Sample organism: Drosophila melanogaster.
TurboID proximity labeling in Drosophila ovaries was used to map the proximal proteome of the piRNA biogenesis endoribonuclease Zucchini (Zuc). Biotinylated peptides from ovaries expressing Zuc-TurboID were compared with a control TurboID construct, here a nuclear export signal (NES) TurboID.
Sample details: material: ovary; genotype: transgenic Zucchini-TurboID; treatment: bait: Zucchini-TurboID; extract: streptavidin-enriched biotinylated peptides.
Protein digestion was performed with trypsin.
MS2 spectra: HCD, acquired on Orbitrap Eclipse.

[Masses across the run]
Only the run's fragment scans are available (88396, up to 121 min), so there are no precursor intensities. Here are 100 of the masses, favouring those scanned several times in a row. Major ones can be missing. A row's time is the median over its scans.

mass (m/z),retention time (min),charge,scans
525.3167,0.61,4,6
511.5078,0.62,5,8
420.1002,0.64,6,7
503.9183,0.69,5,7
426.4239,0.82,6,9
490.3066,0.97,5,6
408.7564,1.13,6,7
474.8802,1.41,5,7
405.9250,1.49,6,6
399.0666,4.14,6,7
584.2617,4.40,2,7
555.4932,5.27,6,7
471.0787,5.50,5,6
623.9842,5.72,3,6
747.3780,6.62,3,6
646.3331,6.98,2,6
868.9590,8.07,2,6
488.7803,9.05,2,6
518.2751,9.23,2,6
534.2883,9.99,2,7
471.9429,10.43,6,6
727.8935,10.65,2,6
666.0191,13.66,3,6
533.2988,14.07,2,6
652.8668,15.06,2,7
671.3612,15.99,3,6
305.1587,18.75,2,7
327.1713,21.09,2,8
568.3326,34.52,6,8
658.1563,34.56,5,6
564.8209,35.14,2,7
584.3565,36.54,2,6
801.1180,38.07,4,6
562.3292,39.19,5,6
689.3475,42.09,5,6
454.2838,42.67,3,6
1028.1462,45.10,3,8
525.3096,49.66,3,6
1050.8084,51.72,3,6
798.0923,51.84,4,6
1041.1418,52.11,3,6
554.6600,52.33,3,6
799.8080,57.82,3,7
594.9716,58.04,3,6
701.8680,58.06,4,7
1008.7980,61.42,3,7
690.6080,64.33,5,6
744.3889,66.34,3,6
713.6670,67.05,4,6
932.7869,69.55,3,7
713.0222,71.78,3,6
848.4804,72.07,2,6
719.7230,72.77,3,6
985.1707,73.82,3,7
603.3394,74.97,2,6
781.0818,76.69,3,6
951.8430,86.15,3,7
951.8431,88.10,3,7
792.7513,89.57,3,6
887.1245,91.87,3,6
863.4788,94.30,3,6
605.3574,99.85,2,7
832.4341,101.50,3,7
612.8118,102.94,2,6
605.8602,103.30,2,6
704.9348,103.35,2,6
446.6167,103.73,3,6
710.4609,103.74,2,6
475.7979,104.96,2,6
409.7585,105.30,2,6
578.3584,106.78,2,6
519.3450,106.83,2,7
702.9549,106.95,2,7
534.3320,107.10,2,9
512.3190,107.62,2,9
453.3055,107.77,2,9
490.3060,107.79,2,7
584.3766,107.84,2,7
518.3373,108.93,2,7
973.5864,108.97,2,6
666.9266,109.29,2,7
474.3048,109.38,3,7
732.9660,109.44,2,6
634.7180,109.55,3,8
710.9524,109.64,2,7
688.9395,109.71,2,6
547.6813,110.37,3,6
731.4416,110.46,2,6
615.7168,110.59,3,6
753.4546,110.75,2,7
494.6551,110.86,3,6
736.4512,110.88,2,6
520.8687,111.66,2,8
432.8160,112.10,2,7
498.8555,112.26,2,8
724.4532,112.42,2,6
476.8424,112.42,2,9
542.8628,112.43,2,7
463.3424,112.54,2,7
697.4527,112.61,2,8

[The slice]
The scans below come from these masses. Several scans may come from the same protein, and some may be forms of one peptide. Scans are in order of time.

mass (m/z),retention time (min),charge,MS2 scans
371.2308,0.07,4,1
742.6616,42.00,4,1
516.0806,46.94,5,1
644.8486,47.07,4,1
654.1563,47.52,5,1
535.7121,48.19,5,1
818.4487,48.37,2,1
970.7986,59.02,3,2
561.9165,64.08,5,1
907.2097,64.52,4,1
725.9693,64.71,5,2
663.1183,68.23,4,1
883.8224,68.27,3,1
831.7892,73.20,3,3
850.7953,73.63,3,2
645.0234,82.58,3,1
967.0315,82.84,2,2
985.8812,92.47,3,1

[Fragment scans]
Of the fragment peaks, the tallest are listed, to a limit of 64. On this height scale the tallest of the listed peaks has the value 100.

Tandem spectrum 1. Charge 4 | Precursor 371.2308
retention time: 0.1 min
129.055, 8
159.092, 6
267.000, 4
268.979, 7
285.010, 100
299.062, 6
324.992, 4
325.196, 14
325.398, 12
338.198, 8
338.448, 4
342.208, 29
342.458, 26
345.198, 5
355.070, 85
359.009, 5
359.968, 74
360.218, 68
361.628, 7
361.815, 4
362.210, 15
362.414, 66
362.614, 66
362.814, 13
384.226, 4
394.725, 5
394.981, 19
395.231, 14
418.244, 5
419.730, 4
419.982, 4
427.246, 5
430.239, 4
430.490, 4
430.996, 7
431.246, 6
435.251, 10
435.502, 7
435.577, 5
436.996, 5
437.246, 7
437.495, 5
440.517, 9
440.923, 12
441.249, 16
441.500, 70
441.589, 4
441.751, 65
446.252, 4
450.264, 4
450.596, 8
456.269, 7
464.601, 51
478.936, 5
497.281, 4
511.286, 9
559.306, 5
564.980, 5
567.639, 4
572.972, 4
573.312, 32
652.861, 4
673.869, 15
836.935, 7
What each peak is: none
Leading candidate: no reliable match

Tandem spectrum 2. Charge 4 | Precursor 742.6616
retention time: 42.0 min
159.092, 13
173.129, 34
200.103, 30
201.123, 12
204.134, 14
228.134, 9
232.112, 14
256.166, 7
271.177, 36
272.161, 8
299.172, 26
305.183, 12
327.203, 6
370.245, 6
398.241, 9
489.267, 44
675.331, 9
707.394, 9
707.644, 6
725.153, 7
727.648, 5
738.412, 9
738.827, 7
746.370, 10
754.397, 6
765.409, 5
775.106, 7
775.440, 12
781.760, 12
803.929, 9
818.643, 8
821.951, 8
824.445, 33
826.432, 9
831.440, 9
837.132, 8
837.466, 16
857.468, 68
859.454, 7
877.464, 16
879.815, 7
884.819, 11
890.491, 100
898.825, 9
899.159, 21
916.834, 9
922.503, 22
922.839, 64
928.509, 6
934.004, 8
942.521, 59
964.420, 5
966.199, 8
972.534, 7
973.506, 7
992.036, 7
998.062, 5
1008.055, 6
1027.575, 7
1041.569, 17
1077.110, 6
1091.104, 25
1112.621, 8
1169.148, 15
What each peak is:
- 204.134: y2 +GK
- 305.183: y3 +T
- 489.267: y5 +PS
- 675.331: y7 +GE
- 746.370: y8 +A
- 859.454: y9 +L
- 972.534: y10 +L
- 765.409: y15^2+
- 821.951: y16^2+ +I
- 781.760: y22^3+
- 824.445: y23^3+ +Q
- 857.468: y24^3+ +V
- 890.491: y25^3+ +V
- 942.521: y27^3+ +GV
- 966.199: y28^3+ +A
- 200.103: b3 +AAG
- 299.172: b4 +V
- 398.241: b5 +V
- 837.466: b9-H2O
- 271.177: a4
- 370.245: a5
- 738.412: precursor-NH3^4+
- 228.134: internal VQ
- 256.166: internal GVV
- 327.203: internal VVQ
Leading candidate: AAGVVVQMVREGKIAGRC[+57.0215]ILLAGEPSTGK (0.99)
From: RuvB-like helicase 2 (rept, Q9V3K3)

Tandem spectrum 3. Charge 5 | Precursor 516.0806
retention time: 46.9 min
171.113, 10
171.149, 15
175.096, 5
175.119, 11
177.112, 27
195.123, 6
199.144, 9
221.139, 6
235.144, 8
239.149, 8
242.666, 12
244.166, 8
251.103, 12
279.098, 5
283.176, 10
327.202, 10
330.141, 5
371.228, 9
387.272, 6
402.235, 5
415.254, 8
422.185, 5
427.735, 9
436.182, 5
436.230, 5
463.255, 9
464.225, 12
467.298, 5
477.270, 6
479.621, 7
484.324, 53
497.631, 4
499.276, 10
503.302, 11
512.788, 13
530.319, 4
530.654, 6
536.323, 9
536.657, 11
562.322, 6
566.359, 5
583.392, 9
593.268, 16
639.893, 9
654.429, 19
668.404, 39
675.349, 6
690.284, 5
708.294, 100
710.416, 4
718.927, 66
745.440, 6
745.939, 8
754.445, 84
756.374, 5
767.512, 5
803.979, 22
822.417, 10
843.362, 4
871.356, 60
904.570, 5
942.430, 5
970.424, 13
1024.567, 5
What each peak is:
- 175.119: y1 +R
- 387.272: y3 +LV
- 484.324: y4 +P
- 242.666: y4^2+
- 583.392: y5 +V
- 654.429: y6 +A
- 767.512: y7 +L
- 904.570: y8 +H
- 566.359: y10^2+ +AR
- 639.893: y11^2+ +F
- 668.404: y12^2+ +G
- 718.927: y13^2+ +T
- 479.621: y13^3+
- 754.445: y14^2+ +A
- 503.302: y14^3+
- 803.979: y15^2+ +V
- 536.323: y15^3+
- 464.225: b4
- 593.268: b5 +E
- 708.294: b6 +D
- 871.356: b7 +Y
- 436.182: b7^2+
- 970.424: b8 +V
- 467.298: y4-NH3
- 710.416: y13-NH3^2+
- 745.440: y14-H2O^2+
- 745.939: y14-NH3^2+
- 690.284: b6-H2O
- 436.230: a4
- 843.362: a7
- 942.430: a8
- 171.113: internal VA
- 171.149: internal VV-CO
- 199.144: internal VV
- 251.103: internal SY
- 279.098: internal DY
- 371.228: internal VVAT
- 536.657: y15^3+ iso1
Leading candidate: GRSYEDYVVATGFARHLAVPLVR (0.99)
From: Proteasome subunit beta type-4 (Prosbeta7, Q9VNA5)

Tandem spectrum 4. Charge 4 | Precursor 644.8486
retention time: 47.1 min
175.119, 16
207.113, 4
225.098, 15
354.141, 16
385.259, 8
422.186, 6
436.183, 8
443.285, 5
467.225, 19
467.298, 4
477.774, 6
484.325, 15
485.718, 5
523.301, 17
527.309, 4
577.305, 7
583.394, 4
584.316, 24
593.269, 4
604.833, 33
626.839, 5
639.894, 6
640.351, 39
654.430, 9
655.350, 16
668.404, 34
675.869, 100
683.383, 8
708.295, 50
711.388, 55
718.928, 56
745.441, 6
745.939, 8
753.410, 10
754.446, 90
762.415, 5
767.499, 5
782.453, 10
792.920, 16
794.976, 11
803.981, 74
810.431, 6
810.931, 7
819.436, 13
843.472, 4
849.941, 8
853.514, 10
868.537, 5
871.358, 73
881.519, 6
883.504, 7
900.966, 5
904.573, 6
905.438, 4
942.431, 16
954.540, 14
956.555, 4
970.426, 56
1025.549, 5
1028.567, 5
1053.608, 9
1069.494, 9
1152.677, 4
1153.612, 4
The same neutral mass as scan 3, in a different charge state and at about the same time. The peaks in common include scan 3's y5, y6, y8, y11^2+, y12^2+, y13^2+, y14^2+ and y15^2+.
What each peak is:
- 175.119: y1 +R
- 484.325: y4 +PLV
- 583.394: y5 +V
- 654.430: y6 +A
- 904.573: y8 +HL
- 639.894: y11^2+ +FAR
- 668.404: y12^2+ +G
- 718.928: y13^2+ +T
- 754.446: y14^2+ +A
- 803.981: y15^2+ +V
- 853.514: y16^2+ +V
- 593.269: b5
- 708.295: b6 +D
- 871.358: b7 +Y
- 436.183: b7^2+
- 970.426: b8 +V
- 485.718: b8^2+
- 1069.494: b9 +V
- 905.438: b16^2+
- 467.298: y4-NH3
- 745.441: y14-H2O^2+
- 745.939: y14-NH3^2+
- 794.976: y15-H2O^2+
- 942.431: a8
- 640.351: precursor-H2O^4+
Leading candidate: GRSYEDYVVATGFARHLAVPLVR (0.99)
From: Proteasome subunit beta type-4 (Prosbeta7, Q9VNA5)

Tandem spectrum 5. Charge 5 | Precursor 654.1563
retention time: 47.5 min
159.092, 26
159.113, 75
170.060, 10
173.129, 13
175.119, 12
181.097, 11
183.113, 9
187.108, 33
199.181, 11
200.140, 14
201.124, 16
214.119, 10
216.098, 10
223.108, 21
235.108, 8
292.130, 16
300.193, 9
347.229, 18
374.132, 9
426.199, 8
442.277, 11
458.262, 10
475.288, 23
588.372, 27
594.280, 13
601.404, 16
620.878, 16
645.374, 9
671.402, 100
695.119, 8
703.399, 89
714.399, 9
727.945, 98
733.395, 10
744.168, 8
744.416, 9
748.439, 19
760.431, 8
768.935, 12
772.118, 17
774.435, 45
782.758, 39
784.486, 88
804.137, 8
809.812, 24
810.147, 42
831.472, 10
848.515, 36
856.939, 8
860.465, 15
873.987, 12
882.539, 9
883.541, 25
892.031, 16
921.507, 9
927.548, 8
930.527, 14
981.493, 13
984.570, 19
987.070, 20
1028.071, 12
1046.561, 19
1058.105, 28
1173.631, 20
What each peak is:
- 347.229: y3 +SIK
- 475.288: y4 +Q
- 588.372: y5 +I
- 703.399: y6 +D
- 774.435: y7 +A
- 921.507: y8 +F
- 292.130: b2 +YQ
- 760.431: b12^2+
- 873.987: b14^2+ +NI
- 930.527: b15^2+ +L
- 987.070: b16^2+ +L
- 744.416: b20^3+
- 1173.631: b21^2+ +D
- 782.758: b21^3+
- 458.262: y4-NH3
Leading candidate: YQNIERVFKVNKNILLGGSGDFADIQSIK (0.90)
From: Proteasome subunit beta type-4 (Prosbeta7, Q9VNA5)

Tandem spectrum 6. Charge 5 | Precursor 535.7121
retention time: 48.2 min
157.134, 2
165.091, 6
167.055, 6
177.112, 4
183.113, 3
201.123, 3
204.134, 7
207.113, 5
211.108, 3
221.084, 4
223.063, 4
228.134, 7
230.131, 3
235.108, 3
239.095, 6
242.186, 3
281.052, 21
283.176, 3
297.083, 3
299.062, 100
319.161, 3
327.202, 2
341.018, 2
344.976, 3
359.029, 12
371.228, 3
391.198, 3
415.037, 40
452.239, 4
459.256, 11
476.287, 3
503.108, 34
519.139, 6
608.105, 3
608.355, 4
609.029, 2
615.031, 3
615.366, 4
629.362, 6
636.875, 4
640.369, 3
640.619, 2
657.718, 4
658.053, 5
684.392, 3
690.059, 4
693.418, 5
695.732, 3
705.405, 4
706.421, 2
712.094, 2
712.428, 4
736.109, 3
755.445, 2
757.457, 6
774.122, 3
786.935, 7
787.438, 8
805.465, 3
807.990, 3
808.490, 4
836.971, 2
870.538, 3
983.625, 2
What each peak is:
- 204.134: y2 +GK
- 459.256: y5 +PGT
- 230.131: y5^2+
- 629.362: y7 +GL
- 757.457: y8 +K
- 870.538: y9 +I
- 983.625: y10 +L
- 805.465: y16^2+
- 712.094: y21^3+
- 228.134: b2 +VQ
- 211.108: b2-NH3
- 712.428: y21^3+ iso1
Leading candidate: VQQNAALRALTTSSHLLIKGLPGTGK (0.90)
From: DNA replication ATP-dependent helicase/nuclease (Dna2, Q8IRL9)

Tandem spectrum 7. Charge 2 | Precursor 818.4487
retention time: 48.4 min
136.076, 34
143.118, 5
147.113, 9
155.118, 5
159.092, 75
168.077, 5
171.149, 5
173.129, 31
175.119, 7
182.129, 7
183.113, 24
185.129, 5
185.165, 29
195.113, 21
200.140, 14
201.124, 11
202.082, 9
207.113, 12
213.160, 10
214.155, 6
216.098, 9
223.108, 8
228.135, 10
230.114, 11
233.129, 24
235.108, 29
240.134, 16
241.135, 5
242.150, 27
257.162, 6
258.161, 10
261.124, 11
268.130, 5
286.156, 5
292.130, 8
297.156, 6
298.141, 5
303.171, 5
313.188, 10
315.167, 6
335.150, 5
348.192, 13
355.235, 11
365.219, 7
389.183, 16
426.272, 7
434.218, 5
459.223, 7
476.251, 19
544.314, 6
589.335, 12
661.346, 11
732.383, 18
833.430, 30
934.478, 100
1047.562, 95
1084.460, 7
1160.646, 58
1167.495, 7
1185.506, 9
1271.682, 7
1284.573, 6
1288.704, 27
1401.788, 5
What each peak is:
- 175.119: y1 +R
- 335.150: y2 +C[+57.0215]
- 434.218: y3 +V
- 661.346: y5 +NL
- 732.383: y6 +A
- 833.430: y7 +T
- 934.478: y8 +T
- 1047.562: y9 +I
- 1160.646: y10 +L
- 1288.704: y11 +Q
- 1401.788: y12 +I
- 235.108: b2 +YA
- 348.192: b3 +I
- 476.251: b4 +Q
- 589.335: b5 +L
- 1271.682: y11-NH3
- 459.223: b4-NH3
- 207.113: a2
- 185.129: internal AI
- 185.165: internal LV-CO
- 200.140: internal NL-CO
- 213.160: internal LV
- 214.155: internal IQ-CO
- 228.135: internal NL
- 242.150: internal IQ
- 313.188: internal AIQ
- 355.235: internal IQL
- 426.272: internal AIQL
- 136.076: Imm-Y
Leading candidate: YAIQLITTANLVC[+57.0215]R (0.99)
From: RuvB-like helicase 2 (rept, Q9V3K3)

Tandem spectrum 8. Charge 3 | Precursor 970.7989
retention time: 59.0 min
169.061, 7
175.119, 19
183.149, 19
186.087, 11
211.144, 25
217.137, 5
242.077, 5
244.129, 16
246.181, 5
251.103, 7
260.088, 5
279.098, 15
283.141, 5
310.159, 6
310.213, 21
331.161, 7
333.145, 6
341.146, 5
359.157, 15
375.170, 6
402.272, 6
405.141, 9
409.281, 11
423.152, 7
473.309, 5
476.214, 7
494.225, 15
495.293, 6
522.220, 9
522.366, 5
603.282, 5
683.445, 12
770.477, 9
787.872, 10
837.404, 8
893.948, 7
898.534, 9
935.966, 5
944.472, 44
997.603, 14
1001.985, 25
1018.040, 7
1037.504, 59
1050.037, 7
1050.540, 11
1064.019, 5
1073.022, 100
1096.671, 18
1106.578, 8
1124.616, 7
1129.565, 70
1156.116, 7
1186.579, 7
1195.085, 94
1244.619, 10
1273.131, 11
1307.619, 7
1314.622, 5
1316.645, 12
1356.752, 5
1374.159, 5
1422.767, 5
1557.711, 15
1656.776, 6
What each peak is:
- 175.119: y1 +R
- 787.872: y13^2+
- 837.404: y14^2+ +V
- 893.948: y15^2+ +L
- 944.472: y16^2+ +T
- 1001.985: y17^2+ +D
- 1037.504: y18^2+ +A
- 1073.022: y19^2+ +A
- 1129.565: y20^2+ +L
- 1195.085: y21^2+ +M
- 1244.619: y22^2+ +V
- 1273.131: y23^2+ +G
- 1316.645: y24^2+ +S
- 1374.159: y25^2+ +D
- 279.098: b2 +YD
- 423.152: b4 +SG
- 522.220: b5 +V
- 1307.619: y11-NH3
- 1557.711: y13-NH3
- 1656.776: y14-NH3
- 935.966: y16-NH3^2+
- 1064.019: y19-H2O^2+
- 1186.579: y21-NH3^2+
- 405.141: b4-H2O
- 251.103: a2
- 494.225: a5
- 242.077: internal DSG-H2O
- 244.129: internal SGV
- 260.088: internal DSG
- 359.157: internal DSGV
- 375.170: internal SGVM
Leading candidate: YDSGVMLAADTLVSYGSMARYQNIER (0.99)
From: Proteasome subunit beta type-4 (Prosbeta7, Q9VNA5)

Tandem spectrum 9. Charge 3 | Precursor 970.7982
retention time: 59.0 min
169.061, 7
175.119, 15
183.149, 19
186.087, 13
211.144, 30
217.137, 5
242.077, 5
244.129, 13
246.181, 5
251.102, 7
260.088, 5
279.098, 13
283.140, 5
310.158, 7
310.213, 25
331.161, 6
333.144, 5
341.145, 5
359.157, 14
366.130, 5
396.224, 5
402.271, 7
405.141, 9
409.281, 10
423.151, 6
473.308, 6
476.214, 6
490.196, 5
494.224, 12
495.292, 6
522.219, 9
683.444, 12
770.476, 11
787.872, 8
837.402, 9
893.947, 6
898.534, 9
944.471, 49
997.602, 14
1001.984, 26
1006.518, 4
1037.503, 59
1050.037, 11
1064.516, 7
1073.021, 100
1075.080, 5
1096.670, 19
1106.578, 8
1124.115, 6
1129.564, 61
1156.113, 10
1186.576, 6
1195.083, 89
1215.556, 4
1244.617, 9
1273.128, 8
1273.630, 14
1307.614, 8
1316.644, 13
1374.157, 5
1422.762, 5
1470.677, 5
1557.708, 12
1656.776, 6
The same precursor as scan 8 and at about the same time. Recurring here: scan 8's y18^2+, y19^2+, y20^2+, y21^2+, y22^2+, y23^2+, y24^2+ and y25^2+.
What each peak is:
- 175.119: y1 +R
- 787.872: y13^2+
- 837.402: y14^2+ +V
- 893.947: y15^2+ +L
- 944.471: y16^2+ +T
- 1001.984: y17^2+ +D
- 1037.503: y18^2+ +A
- 1073.021: y19^2+ +A
- 1129.564: y20^2+ +L
- 1195.083: y21^2+ +M
- 1244.617: y22^2+ +V
- 1273.128: y23^2+ +G
- 1316.644: y24^2+ +S
- 1374.157: y25^2+ +D
- 279.098: b2 +YD
- 366.130: b3 +S
- 423.151: b4 +G
- 522.219: b5 +V
- 1307.614: y11-NH3
- 1470.677: y12-NH3
- 1557.708: y13-NH3
- 1656.776: y14-NH3
- 1064.516: y19-NH3^2+
- 1186.576: y21-NH3^2+
- 405.141: b4-H2O
- 251.102: a2
- 494.224: a5
- 242.077: internal DSG-H2O
- 244.129: internal SGV
- 260.088: internal DSG
- 359.157: internal DSGV
- 1273.630: y23^2+ iso1
Leading candidate: YDSGVMLAADTLVSYGSMARYQNIER (0.99)
From: Proteasome subunit beta type-4 (Prosbeta7, Q9VNA5)

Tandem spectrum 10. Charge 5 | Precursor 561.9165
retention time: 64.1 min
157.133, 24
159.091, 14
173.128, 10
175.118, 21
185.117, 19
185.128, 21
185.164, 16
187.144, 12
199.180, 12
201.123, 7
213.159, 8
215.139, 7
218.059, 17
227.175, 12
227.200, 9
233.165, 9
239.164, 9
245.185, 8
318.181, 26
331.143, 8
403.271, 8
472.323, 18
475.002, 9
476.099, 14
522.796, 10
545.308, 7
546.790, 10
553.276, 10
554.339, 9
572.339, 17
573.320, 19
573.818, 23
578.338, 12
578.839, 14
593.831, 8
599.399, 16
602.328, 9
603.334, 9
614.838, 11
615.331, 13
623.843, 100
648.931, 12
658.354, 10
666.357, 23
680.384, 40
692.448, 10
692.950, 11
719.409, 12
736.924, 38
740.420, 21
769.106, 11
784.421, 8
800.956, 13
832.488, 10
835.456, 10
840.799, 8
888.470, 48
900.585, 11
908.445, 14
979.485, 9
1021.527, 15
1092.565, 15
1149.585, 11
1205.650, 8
What each peak is:
- 175.118: y1 +R
- 522.796: y8^2+
- 573.320: y9^2+ +T
- 623.843: y10^2+ +T
- 680.384: y11^2+ +I
- 736.924: y12^2+ +L
- 800.956: y13^2+ +Q
- 840.799: y21^3+
- 185.128: b2 +IA
- 1021.527: b9
- 1092.565: b10 +A
- 546.790: b10^2+
- 1205.650: b11 +I
- 603.334: b11^2+
- 614.838: y10-H2O^2+
- 615.331: y10-NH3^2+
- 658.354: b12-H2O^2+
- 157.133: a2
- 573.818: y9^2+ iso1
Leading candidate: IATDTSLRYAIQLITTANLVC[+57.0215]RRR (0.90)
From: RuvB-like helicase 2 (rept, Q9V3K3)

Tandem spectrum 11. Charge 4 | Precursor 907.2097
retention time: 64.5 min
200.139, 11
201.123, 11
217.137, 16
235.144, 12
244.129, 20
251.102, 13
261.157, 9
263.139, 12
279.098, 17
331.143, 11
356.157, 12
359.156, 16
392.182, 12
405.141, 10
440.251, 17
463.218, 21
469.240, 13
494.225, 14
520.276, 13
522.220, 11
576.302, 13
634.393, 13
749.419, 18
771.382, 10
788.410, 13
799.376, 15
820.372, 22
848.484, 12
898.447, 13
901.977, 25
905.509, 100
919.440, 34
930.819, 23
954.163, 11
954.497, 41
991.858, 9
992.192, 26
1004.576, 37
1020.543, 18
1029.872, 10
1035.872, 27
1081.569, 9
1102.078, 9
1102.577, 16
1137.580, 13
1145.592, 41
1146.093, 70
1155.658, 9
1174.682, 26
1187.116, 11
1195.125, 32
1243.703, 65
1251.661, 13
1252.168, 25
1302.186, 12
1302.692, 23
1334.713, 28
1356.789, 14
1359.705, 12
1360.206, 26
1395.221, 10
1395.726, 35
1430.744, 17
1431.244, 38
Relative to scan 8, the neutral mass is about 715.43 Da heavier. Shared peaks include that scan's b2 and b5. Shifted by that mass, divided by the ion's charge: scan 8's y13^2+ to 1145.592 (y19^2+ here), y14^2+ to 1195.125 (y20^2+ here), y15^2+ to 1251.661 (y21^2+ here), y16^2+ to 1302.186 (y22^2+ here), y17^2+ to 1359.705 (y23^2+ here).
What each peak is:
- 261.157: y2 +NK
- 1020.543: y17^2+
- 1102.078: y18^2+ +Y
- 1145.592: y19^2+ +S
- 1195.125: y20^2+ +V
- 1251.661: y21^2+ +L
- 1302.186: y22^2+ +T
- 1359.705: y23^2+ +D
- 1395.221: y24^2+ +A
- 1430.744: y25^2+ +A
- 954.163: y25^3+
- 991.858: y26^3+ +L
- 279.098: b2 +YD
- 522.220: b5 +SGV
- 244.129: y2-NH3
- 405.141: b4-H2O
- 251.102: a2
- 494.225: a5
- 359.156: internal DSGV
- 992.192: y26^3+ iso1
- 1102.577: y18^2+ iso1
- 1146.093: y19^2+ iso1
- 1252.168: y21^2+ iso1
- 1302.692: y22^2+ iso1
- 1360.206: y23^2+ iso1
- 1431.244: y25^2+ iso1
Leading candidate: YDSGVMLAADTLVSYGSMARYQNIERVFKVNK (0.90)
From: Proteasome subunit beta type-4 (Prosbeta7, Q9VNA5)
Likely also present: YVEAIEDVPSGNIC[+57.0215]GLVGVDQFLVK/3 at m/z 907.80, with b2 263.139, b3 392.182, b4 463.218, b5 576.302, y5 634.393, y6 749.419, b7 820.372, y7 848.484, y8 905.509, b8 919.440, y9 1004.576, y11 1174.682, y12 1334.713

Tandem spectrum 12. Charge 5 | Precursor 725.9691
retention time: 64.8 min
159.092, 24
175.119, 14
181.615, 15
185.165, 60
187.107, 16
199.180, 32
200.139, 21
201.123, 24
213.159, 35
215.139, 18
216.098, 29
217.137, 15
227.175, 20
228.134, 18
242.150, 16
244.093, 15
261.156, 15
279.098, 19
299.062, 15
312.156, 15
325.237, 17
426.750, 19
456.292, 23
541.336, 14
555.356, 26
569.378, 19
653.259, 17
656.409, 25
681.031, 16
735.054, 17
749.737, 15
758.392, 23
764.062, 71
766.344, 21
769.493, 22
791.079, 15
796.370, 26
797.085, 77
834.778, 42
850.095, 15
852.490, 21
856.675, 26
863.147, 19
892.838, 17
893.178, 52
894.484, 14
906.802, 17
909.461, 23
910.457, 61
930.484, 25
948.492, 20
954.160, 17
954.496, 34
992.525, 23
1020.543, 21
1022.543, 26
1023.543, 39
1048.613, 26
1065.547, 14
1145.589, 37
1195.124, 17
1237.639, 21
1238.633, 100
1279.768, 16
The same neutral mass as scan 11, in a different charge state and at about the same time. Recurring here: that scan's b2, y2, y17^2+, y19^2+, y20^2+ and y25^3+.
What each peak is:
- 261.156: y2 +NK
- 1020.543: y17^2+
- 735.054: y18^3+ +Y
- 1145.589: y19^2+ +S
- 764.062: y19^3+
- 1195.124: y20^2+ +V
- 797.085: y20^3+
- 834.778: y21^3+ +L
- 906.802: y23^3+ +DT
- 930.484: y24^3+ +A
- 954.160: y25^3+ +A
- 279.098: b2 +YD
- 653.259: b6
- 766.344: b7 +L
- 954.496: y25^3+ iso1
Leading candidate: YDSGVMLAADTLVSYGSMARYQNIERVFKVNK (0.90)
From: Proteasome subunit beta type-4 (Prosbeta7, Q9VNA5)

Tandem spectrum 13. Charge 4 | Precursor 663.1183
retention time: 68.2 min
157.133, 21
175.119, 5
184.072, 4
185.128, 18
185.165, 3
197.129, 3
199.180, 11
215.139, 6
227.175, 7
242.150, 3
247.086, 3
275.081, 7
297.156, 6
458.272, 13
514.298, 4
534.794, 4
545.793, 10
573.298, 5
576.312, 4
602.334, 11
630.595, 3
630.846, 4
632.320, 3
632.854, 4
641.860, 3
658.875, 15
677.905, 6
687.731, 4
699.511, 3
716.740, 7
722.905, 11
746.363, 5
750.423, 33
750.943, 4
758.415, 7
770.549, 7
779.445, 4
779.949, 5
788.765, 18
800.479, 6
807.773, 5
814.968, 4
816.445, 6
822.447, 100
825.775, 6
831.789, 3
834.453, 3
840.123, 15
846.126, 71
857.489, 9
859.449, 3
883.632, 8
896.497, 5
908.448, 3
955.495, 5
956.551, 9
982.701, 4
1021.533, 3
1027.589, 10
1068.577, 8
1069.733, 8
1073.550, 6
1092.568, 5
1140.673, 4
Relative to scan 10, the neutral mass is about 156.10 Da lighter. The peaks in common include that scan's b2, b9, b10 and y1. Shifted by that mass, divided by the ion's charge: that scan's y10^2+ to 545.793 (y9^2+ here), y11^2+ to 602.334 (y10^2+ here), y12^2+ to 658.875 (y11^2+ here), y13^2+ to 722.905 (y12^2+ here), y21^3+ to 788.765 (y20^3+ here).
What each peak is:
- 175.119: y1 +R
- 545.793: y9^2+
- 602.334: y10^2+ +I
- 658.875: y11^2+ +L
- 722.905: y12^2+ +Q
- 779.445: y13^2+ +I
- 814.968: y14^2+ +A
- 896.497: y15^2+ +Y
- 687.731: y17^3+ +LR
- 716.740: y18^3+ +S
- 750.423: y19^3+ +T
- 788.765: y20^3+ +D
- 822.447: y21^3+ +T
- 846.126: y22^3+ +A
- 185.128: b2 +IA
- 1021.533: b9
- 1092.568: b10 +A
- 573.298: y4-NH3
- 1073.550: y9-NH3
- 157.133: a2
- 197.129: internal IT-H2O
- 199.180: internal LI-CO
- 215.139: internal IT
- 227.175: internal LI
- 242.150: internal IQ
- 458.272: internal TSLR
- 779.949: y13^2+ iso1
Leading candidate: IATDTSLRYAIQLITTANLVC[+57.0215]RR (0.99)
From: RuvB-like helicase 2 (rept, Q9V3K3)

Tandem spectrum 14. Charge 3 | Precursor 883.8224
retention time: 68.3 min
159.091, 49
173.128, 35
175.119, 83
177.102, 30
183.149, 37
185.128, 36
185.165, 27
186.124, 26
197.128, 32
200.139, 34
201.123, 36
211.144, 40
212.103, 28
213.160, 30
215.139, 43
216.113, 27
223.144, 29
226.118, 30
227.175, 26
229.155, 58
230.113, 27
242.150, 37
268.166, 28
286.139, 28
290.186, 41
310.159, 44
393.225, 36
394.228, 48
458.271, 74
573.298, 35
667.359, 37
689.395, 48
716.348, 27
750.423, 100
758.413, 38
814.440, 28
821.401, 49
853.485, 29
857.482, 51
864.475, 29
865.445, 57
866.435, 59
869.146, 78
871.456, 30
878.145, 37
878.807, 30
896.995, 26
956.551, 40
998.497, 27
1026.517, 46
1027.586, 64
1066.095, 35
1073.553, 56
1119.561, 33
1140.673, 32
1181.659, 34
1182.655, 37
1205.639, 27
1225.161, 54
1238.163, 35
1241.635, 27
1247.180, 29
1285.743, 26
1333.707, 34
Relative to scan 10, this peptide measures about 156.10 Da lighter. Recurring here: that scan's b2, b11 and y1.
What each peak is:
- 175.119: y1 +R
- 1182.655: y20^2+
- 185.128: b2 +IA
- 1205.639: b11
- 1333.707: b12 +Q
- 667.359: b12^2+
- 1238.163: b22^2+
- 573.298: y4-NH3
- 871.456: y7-NH3
- 1073.553: y9-NH3
- 1066.095: y18-NH3^2+
- 268.166: b3-H2O
- 878.145: precursor-NH3^3+
- 458.271: internal TSLR
Leading candidate: IATDTSLRYAIQLITTANLVC[+57.0215]RR (0.60)
From: RuvB-like helicase 2 (rept, Q9V3K3), if the peptide is right

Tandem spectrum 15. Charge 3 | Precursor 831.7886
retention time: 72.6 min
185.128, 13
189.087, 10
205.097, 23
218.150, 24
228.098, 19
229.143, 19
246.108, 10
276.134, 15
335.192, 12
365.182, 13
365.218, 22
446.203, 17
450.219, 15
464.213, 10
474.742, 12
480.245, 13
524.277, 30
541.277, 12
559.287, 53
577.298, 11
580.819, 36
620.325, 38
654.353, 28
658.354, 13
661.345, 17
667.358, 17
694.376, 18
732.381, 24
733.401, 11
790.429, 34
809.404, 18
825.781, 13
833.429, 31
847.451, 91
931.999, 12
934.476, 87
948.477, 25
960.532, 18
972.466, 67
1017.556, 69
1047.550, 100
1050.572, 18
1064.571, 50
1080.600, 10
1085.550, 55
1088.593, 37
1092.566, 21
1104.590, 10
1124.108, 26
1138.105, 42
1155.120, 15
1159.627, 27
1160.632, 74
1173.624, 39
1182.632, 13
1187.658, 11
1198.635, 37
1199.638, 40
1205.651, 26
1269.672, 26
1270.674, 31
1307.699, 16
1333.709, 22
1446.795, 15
Against scan 10, the neutral mass is about 312.20 Da lighter. Recurring here: that scan's b2, b10 and b11.
What each peak is:
- 661.345: y5
- 732.381: y6 +A
- 833.429: y7 +T
- 934.476: y8 +T
- 1047.550: y9 +I
- 1104.590: y19^2+
- 1155.120: y20^2+ +T
- 185.128: b2 +IA
- 1092.566: b10
- 1205.651: b11 +I
- 1333.709: b12 +Q
- 667.358: b12^2+
- 1446.795: b13 +L
- 658.354: b12-H2O^2+
- 1064.571: a10
- 825.781: precursor-H2O^3+
Leading candidate: IATDTSLRYAIQLITTANLVC[+57.0215]R (0.90)
From: RuvB-like helicase 2 (rept, Q9V3K3)

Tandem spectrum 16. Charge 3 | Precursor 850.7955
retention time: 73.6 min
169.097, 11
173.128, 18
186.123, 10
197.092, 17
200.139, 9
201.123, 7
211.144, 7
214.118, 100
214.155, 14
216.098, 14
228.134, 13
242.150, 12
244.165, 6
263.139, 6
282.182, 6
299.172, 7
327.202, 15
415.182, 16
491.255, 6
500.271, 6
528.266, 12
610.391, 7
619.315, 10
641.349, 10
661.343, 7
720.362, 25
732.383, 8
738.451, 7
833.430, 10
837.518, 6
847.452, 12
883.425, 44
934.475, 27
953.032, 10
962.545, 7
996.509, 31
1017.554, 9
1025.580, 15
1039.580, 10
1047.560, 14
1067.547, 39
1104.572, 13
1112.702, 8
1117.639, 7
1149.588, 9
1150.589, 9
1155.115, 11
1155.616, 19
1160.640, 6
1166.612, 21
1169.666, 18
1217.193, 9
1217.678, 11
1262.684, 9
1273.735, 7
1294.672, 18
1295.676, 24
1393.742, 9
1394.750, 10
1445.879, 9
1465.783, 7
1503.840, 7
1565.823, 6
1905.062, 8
What each peak is:
- 661.343: y5
- 732.383: y6 +A
- 833.430: y7 +T
- 934.475: y8 +T
- 1047.560: y9 +I
- 1160.640: y10 +L
- 1905.062: y16
- 953.032: y16^2+
- 1155.115: y20^2+
- 242.150: b2 +[+57.0215]-IA
- 1149.588: b10
- 1262.684: b11 +I
- 214.155: a2
- 1150.589: b10 iso1
- 1155.616: y20^2+ iso1
Leading candidate: [+57.0215]-IATDTSLRYAIQLITTANLVC[+57.0215]R (0.35)
From: RuvB-like helicase 2 (rept, Q9V3K3), if the peptide is right

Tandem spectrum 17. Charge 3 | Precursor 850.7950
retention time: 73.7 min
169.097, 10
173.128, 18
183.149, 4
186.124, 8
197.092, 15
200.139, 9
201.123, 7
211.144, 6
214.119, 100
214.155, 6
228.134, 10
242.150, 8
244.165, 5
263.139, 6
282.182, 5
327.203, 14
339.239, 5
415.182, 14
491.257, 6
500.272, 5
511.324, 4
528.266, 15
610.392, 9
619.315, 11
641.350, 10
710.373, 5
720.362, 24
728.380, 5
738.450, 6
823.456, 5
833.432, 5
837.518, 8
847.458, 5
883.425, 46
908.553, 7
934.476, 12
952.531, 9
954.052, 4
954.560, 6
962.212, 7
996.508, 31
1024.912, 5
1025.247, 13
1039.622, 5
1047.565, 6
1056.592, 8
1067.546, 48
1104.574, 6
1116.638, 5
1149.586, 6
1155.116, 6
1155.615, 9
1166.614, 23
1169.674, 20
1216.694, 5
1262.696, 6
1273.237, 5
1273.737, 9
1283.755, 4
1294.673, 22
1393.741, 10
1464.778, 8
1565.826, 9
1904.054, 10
What each peak is:
- 833.432: y7
- 934.476: y8 +T
- 1047.565: y9 +I
- 1104.574: y19^2+
- 1155.116: y20^2+ +T
- 242.150: b2 +[+57.0215]-IA
- 1149.586: b10
- 1262.696: b11 +I
- 214.155: a2
- 1155.615: y20^2+ iso1
Leading candidate: [+57.0215]-IATDTSLRYAIQLITTANLVC[+57.0215]R (0.35)
From: RuvB-like helicase 2 (rept, Q9V3K3), if the peptide is right

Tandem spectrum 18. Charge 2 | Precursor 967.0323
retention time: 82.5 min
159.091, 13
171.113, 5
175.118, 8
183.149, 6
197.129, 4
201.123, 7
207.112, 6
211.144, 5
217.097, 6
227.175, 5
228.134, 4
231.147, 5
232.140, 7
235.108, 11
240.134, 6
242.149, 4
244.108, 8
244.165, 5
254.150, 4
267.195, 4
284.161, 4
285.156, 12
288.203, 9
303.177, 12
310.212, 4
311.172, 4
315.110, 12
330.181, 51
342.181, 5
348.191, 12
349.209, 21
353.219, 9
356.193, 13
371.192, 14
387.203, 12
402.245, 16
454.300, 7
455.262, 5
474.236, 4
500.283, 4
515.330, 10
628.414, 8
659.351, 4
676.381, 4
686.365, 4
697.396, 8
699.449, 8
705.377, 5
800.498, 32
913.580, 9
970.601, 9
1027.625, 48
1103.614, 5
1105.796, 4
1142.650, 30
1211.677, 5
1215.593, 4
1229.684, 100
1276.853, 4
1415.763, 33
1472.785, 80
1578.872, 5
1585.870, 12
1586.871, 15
What each peak is:
- 175.118: y1 +R
- 232.140: y2 +G
- 303.177: y3 +A
- 402.245: y4 +V
- 515.330: y5 +I
- 628.414: y6 +L
- 699.449: y7 +A
- 800.498: y8 +T
- 913.580: y9 +I
- 970.601: y10 +G
- 1027.625: y11 +G
- 1142.650: y12 +D
- 1229.684: y13 +S
- 1415.763: y14 +W
- 1472.785: y15 +G
- 1585.870: y16 +L
- 235.108: b2 +FS
- 348.191: b3 +I
- 1211.677: y13-H2O
- 217.097: b2-H2O
- 330.181: b3-H2O
- 500.283: b5-H2O
- 686.365: b6-H2O
- 207.112: a2
- 171.113: internal LG
- 201.123: internal SI
- 227.175: internal IL
- 228.134: internal GGI
- 244.108: internal GW
- 159.091: Imm-W
- 1586.871: y16 iso1
Leading candidate: FSILGWSDGGITALIVAGR (0.99)
From: SD22712p (CG5377, Q8MRU8)

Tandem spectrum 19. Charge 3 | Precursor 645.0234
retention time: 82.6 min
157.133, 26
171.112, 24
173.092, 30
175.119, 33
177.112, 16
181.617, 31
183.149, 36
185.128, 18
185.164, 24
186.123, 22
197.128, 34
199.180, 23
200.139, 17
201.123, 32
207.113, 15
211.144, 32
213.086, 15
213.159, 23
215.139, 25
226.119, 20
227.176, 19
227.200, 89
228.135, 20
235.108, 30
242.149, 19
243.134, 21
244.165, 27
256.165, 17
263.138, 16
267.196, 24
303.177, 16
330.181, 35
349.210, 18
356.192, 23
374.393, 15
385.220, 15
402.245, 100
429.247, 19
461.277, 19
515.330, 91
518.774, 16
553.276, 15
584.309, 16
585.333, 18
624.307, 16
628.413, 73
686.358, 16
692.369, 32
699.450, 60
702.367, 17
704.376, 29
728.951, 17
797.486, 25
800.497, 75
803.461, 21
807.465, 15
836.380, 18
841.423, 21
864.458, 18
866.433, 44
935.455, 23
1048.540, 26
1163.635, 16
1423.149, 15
Same neutral mass as scan 18, in a different charge state and at about the same time. The peaks in common include scan 18's b2, y1, y3, y4, y5, y6, y7 and y8.
What each peak is:
- 175.119: y1 +R
- 303.177: y3 +AG
- 402.245: y4 +V
- 515.330: y5 +I
- 628.413: y6 +L
- 699.450: y7 +A
- 800.497: y8 +T
- 235.108: b2 +FS
- 461.277: b4 +IL
- 704.376: b6 +GW
- 385.220: y4-NH3
- 330.181: b3-H2O
- 207.113: a2
- 228.135: internal GGI
Leading candidate: FSILGWSDGGITALIVAGR (0.99)
From: SD22712p (CG5377, Q8MRU8)

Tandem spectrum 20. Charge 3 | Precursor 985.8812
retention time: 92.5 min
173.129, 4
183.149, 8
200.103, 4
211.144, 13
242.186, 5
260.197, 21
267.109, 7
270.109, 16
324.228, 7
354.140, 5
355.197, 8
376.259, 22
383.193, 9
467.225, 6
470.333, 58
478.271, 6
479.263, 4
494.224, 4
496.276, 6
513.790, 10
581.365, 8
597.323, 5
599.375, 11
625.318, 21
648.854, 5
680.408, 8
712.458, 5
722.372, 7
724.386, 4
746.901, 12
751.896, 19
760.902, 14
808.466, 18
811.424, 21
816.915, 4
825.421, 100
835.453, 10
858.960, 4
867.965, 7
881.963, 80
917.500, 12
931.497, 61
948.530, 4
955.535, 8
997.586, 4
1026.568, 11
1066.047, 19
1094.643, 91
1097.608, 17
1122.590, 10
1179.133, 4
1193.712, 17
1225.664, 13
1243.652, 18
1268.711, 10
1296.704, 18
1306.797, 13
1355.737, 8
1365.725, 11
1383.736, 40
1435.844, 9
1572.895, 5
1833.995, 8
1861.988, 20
What each peak is:
- 260.197: y2 +LK
- 470.333: y4 +PI
- 599.375: y5 +E
- 712.458: y6 +I
- 997.586: y9 +GDI
- 1094.643: y10 +P
- 1193.712: y11 +V
- 1306.797: y12 +L
- 1435.844: y13 +E
- 1572.895: y14 +H
- 680.408: b6
- 808.466: b7 +Q
- 955.535: b8 +F
- 478.271: b8^2+
- 1026.568: b9 +A
- 513.790: b9^2+
- 1097.608: b10 +A
- 1225.664: b11 +Q
- 1296.704: b12 +A
- 648.854: b12^2+
- 1383.736: b13 +S
- 760.902: b14^2+ +H
- 825.421: b15^2+ +E
- 881.963: b16^2+ +L
- 1861.988: b17 +V
- 931.497: b17^2+
- 1066.047: b20^2+ +PGD
- 1122.590: b21^2+ +I
- 1179.133: b22^2+ +I
- 1243.652: b23^2+ +E
- 242.186: y2-H2O
- 581.365: y5-H2O
- 1365.725: b13-H2O
- 751.896: b14-H2O^2+
- 816.915: b15-NH3^2+
- 1268.711: a12
- 1355.737: a13
- 1833.995: a17
- 183.149: internal PI-CO
- 200.103: internal AQ
- 211.144: internal PI
- 267.109: internal HE
- 270.109: internal PGD
- 324.228: internal PIL
- 354.140: internal SHE
- 383.193: internal PGDI
- 467.225: internal SHEL
- 479.263: internal HELV
- 496.276: internal PGDII
- 625.318: internal PGDIIE
Leading candidate: [-17.0265]-QVTRVLQFAAQASHELVPGDIIEPILK (0.99)
From: Protein SDA1 homolog (Mys45A, Q7KKH3)

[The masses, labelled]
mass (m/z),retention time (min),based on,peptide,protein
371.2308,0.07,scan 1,no label,-
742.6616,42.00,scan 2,AAGVVVQMVREGKIAGRC[+57.0215]ILLAGEPSTGK,rept
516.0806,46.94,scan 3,GRSYEDYVVATGFARHLAVPLVR,Prosbeta7
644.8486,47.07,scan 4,GRSYEDYVVATGFARHLAVPLVR,Prosbeta7
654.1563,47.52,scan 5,YQNIERVFKVNKNILLGGSGDFADIQSIK,Prosbeta7
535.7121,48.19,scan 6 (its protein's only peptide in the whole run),VQQNAALRALTTSSHLLIKGLPGTGK,Dna2 (rests on one peptide)
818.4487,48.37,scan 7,YAIQLITTANLVC[+57.0215]R,rept
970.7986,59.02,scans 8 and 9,YDSGVMLAADTLVSYGSMARYQNIER,Prosbeta7
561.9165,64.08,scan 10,IATDTSLRYAIQLITTANLVC[+57.0215]RRR,rept
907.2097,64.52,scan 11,YDSGVMLAADTLVSYGSMARYQNIERVFKVNK,Prosbeta7
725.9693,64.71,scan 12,YDSGVMLAADTLVSYGSMARYQNIERVFKVNK,Prosbeta7
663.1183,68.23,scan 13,IATDTSLRYAIQLITTANLVC[+57.0215]RR,rept
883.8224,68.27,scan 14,IATDTSLRYAIQLITTANLVC[+57.0215]RR (uncertain),"rept, if the peptide is right"
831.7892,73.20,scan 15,IATDTSLRYAIQLITTANLVC[+57.0215]R,rept
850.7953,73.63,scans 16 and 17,[+57.0215]-IATDTSLRYAIQLITTANLVC[+57.0215]R (only a guess),"rept, if the peptide is right"
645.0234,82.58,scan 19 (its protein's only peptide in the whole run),FSILGWSDGGITALIVAGR,SD22712p (Q8MRU8) (rests on one peptide)
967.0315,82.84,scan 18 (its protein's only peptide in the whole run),FSILGWSDGGITALIVAGR,SD22712p (Q8MRU8) (rests on one peptide)
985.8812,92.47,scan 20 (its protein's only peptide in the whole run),[-17.0265]-QVTRVLQFAAQASHELVPGDIIEPILK,Mys45A (rests on one peptide)

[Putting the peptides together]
- Scans 2, 7, 10, 13 and 15: 5 peptides of RuvB-like helicase 2 (rept, Q9V3K3). These scans cover residues 51-79 and 389-412 of its 481 residues. Scans 14, 16 and 17 may belong here too.
- Scans 3, 4, 5, 8, 9, 11 and 12: 4 peptides of Proteasome subunit beta type-4 (Prosbeta7, Q9VNA5). These scans cover residues 65-113 and 179-201 of its 268 residues.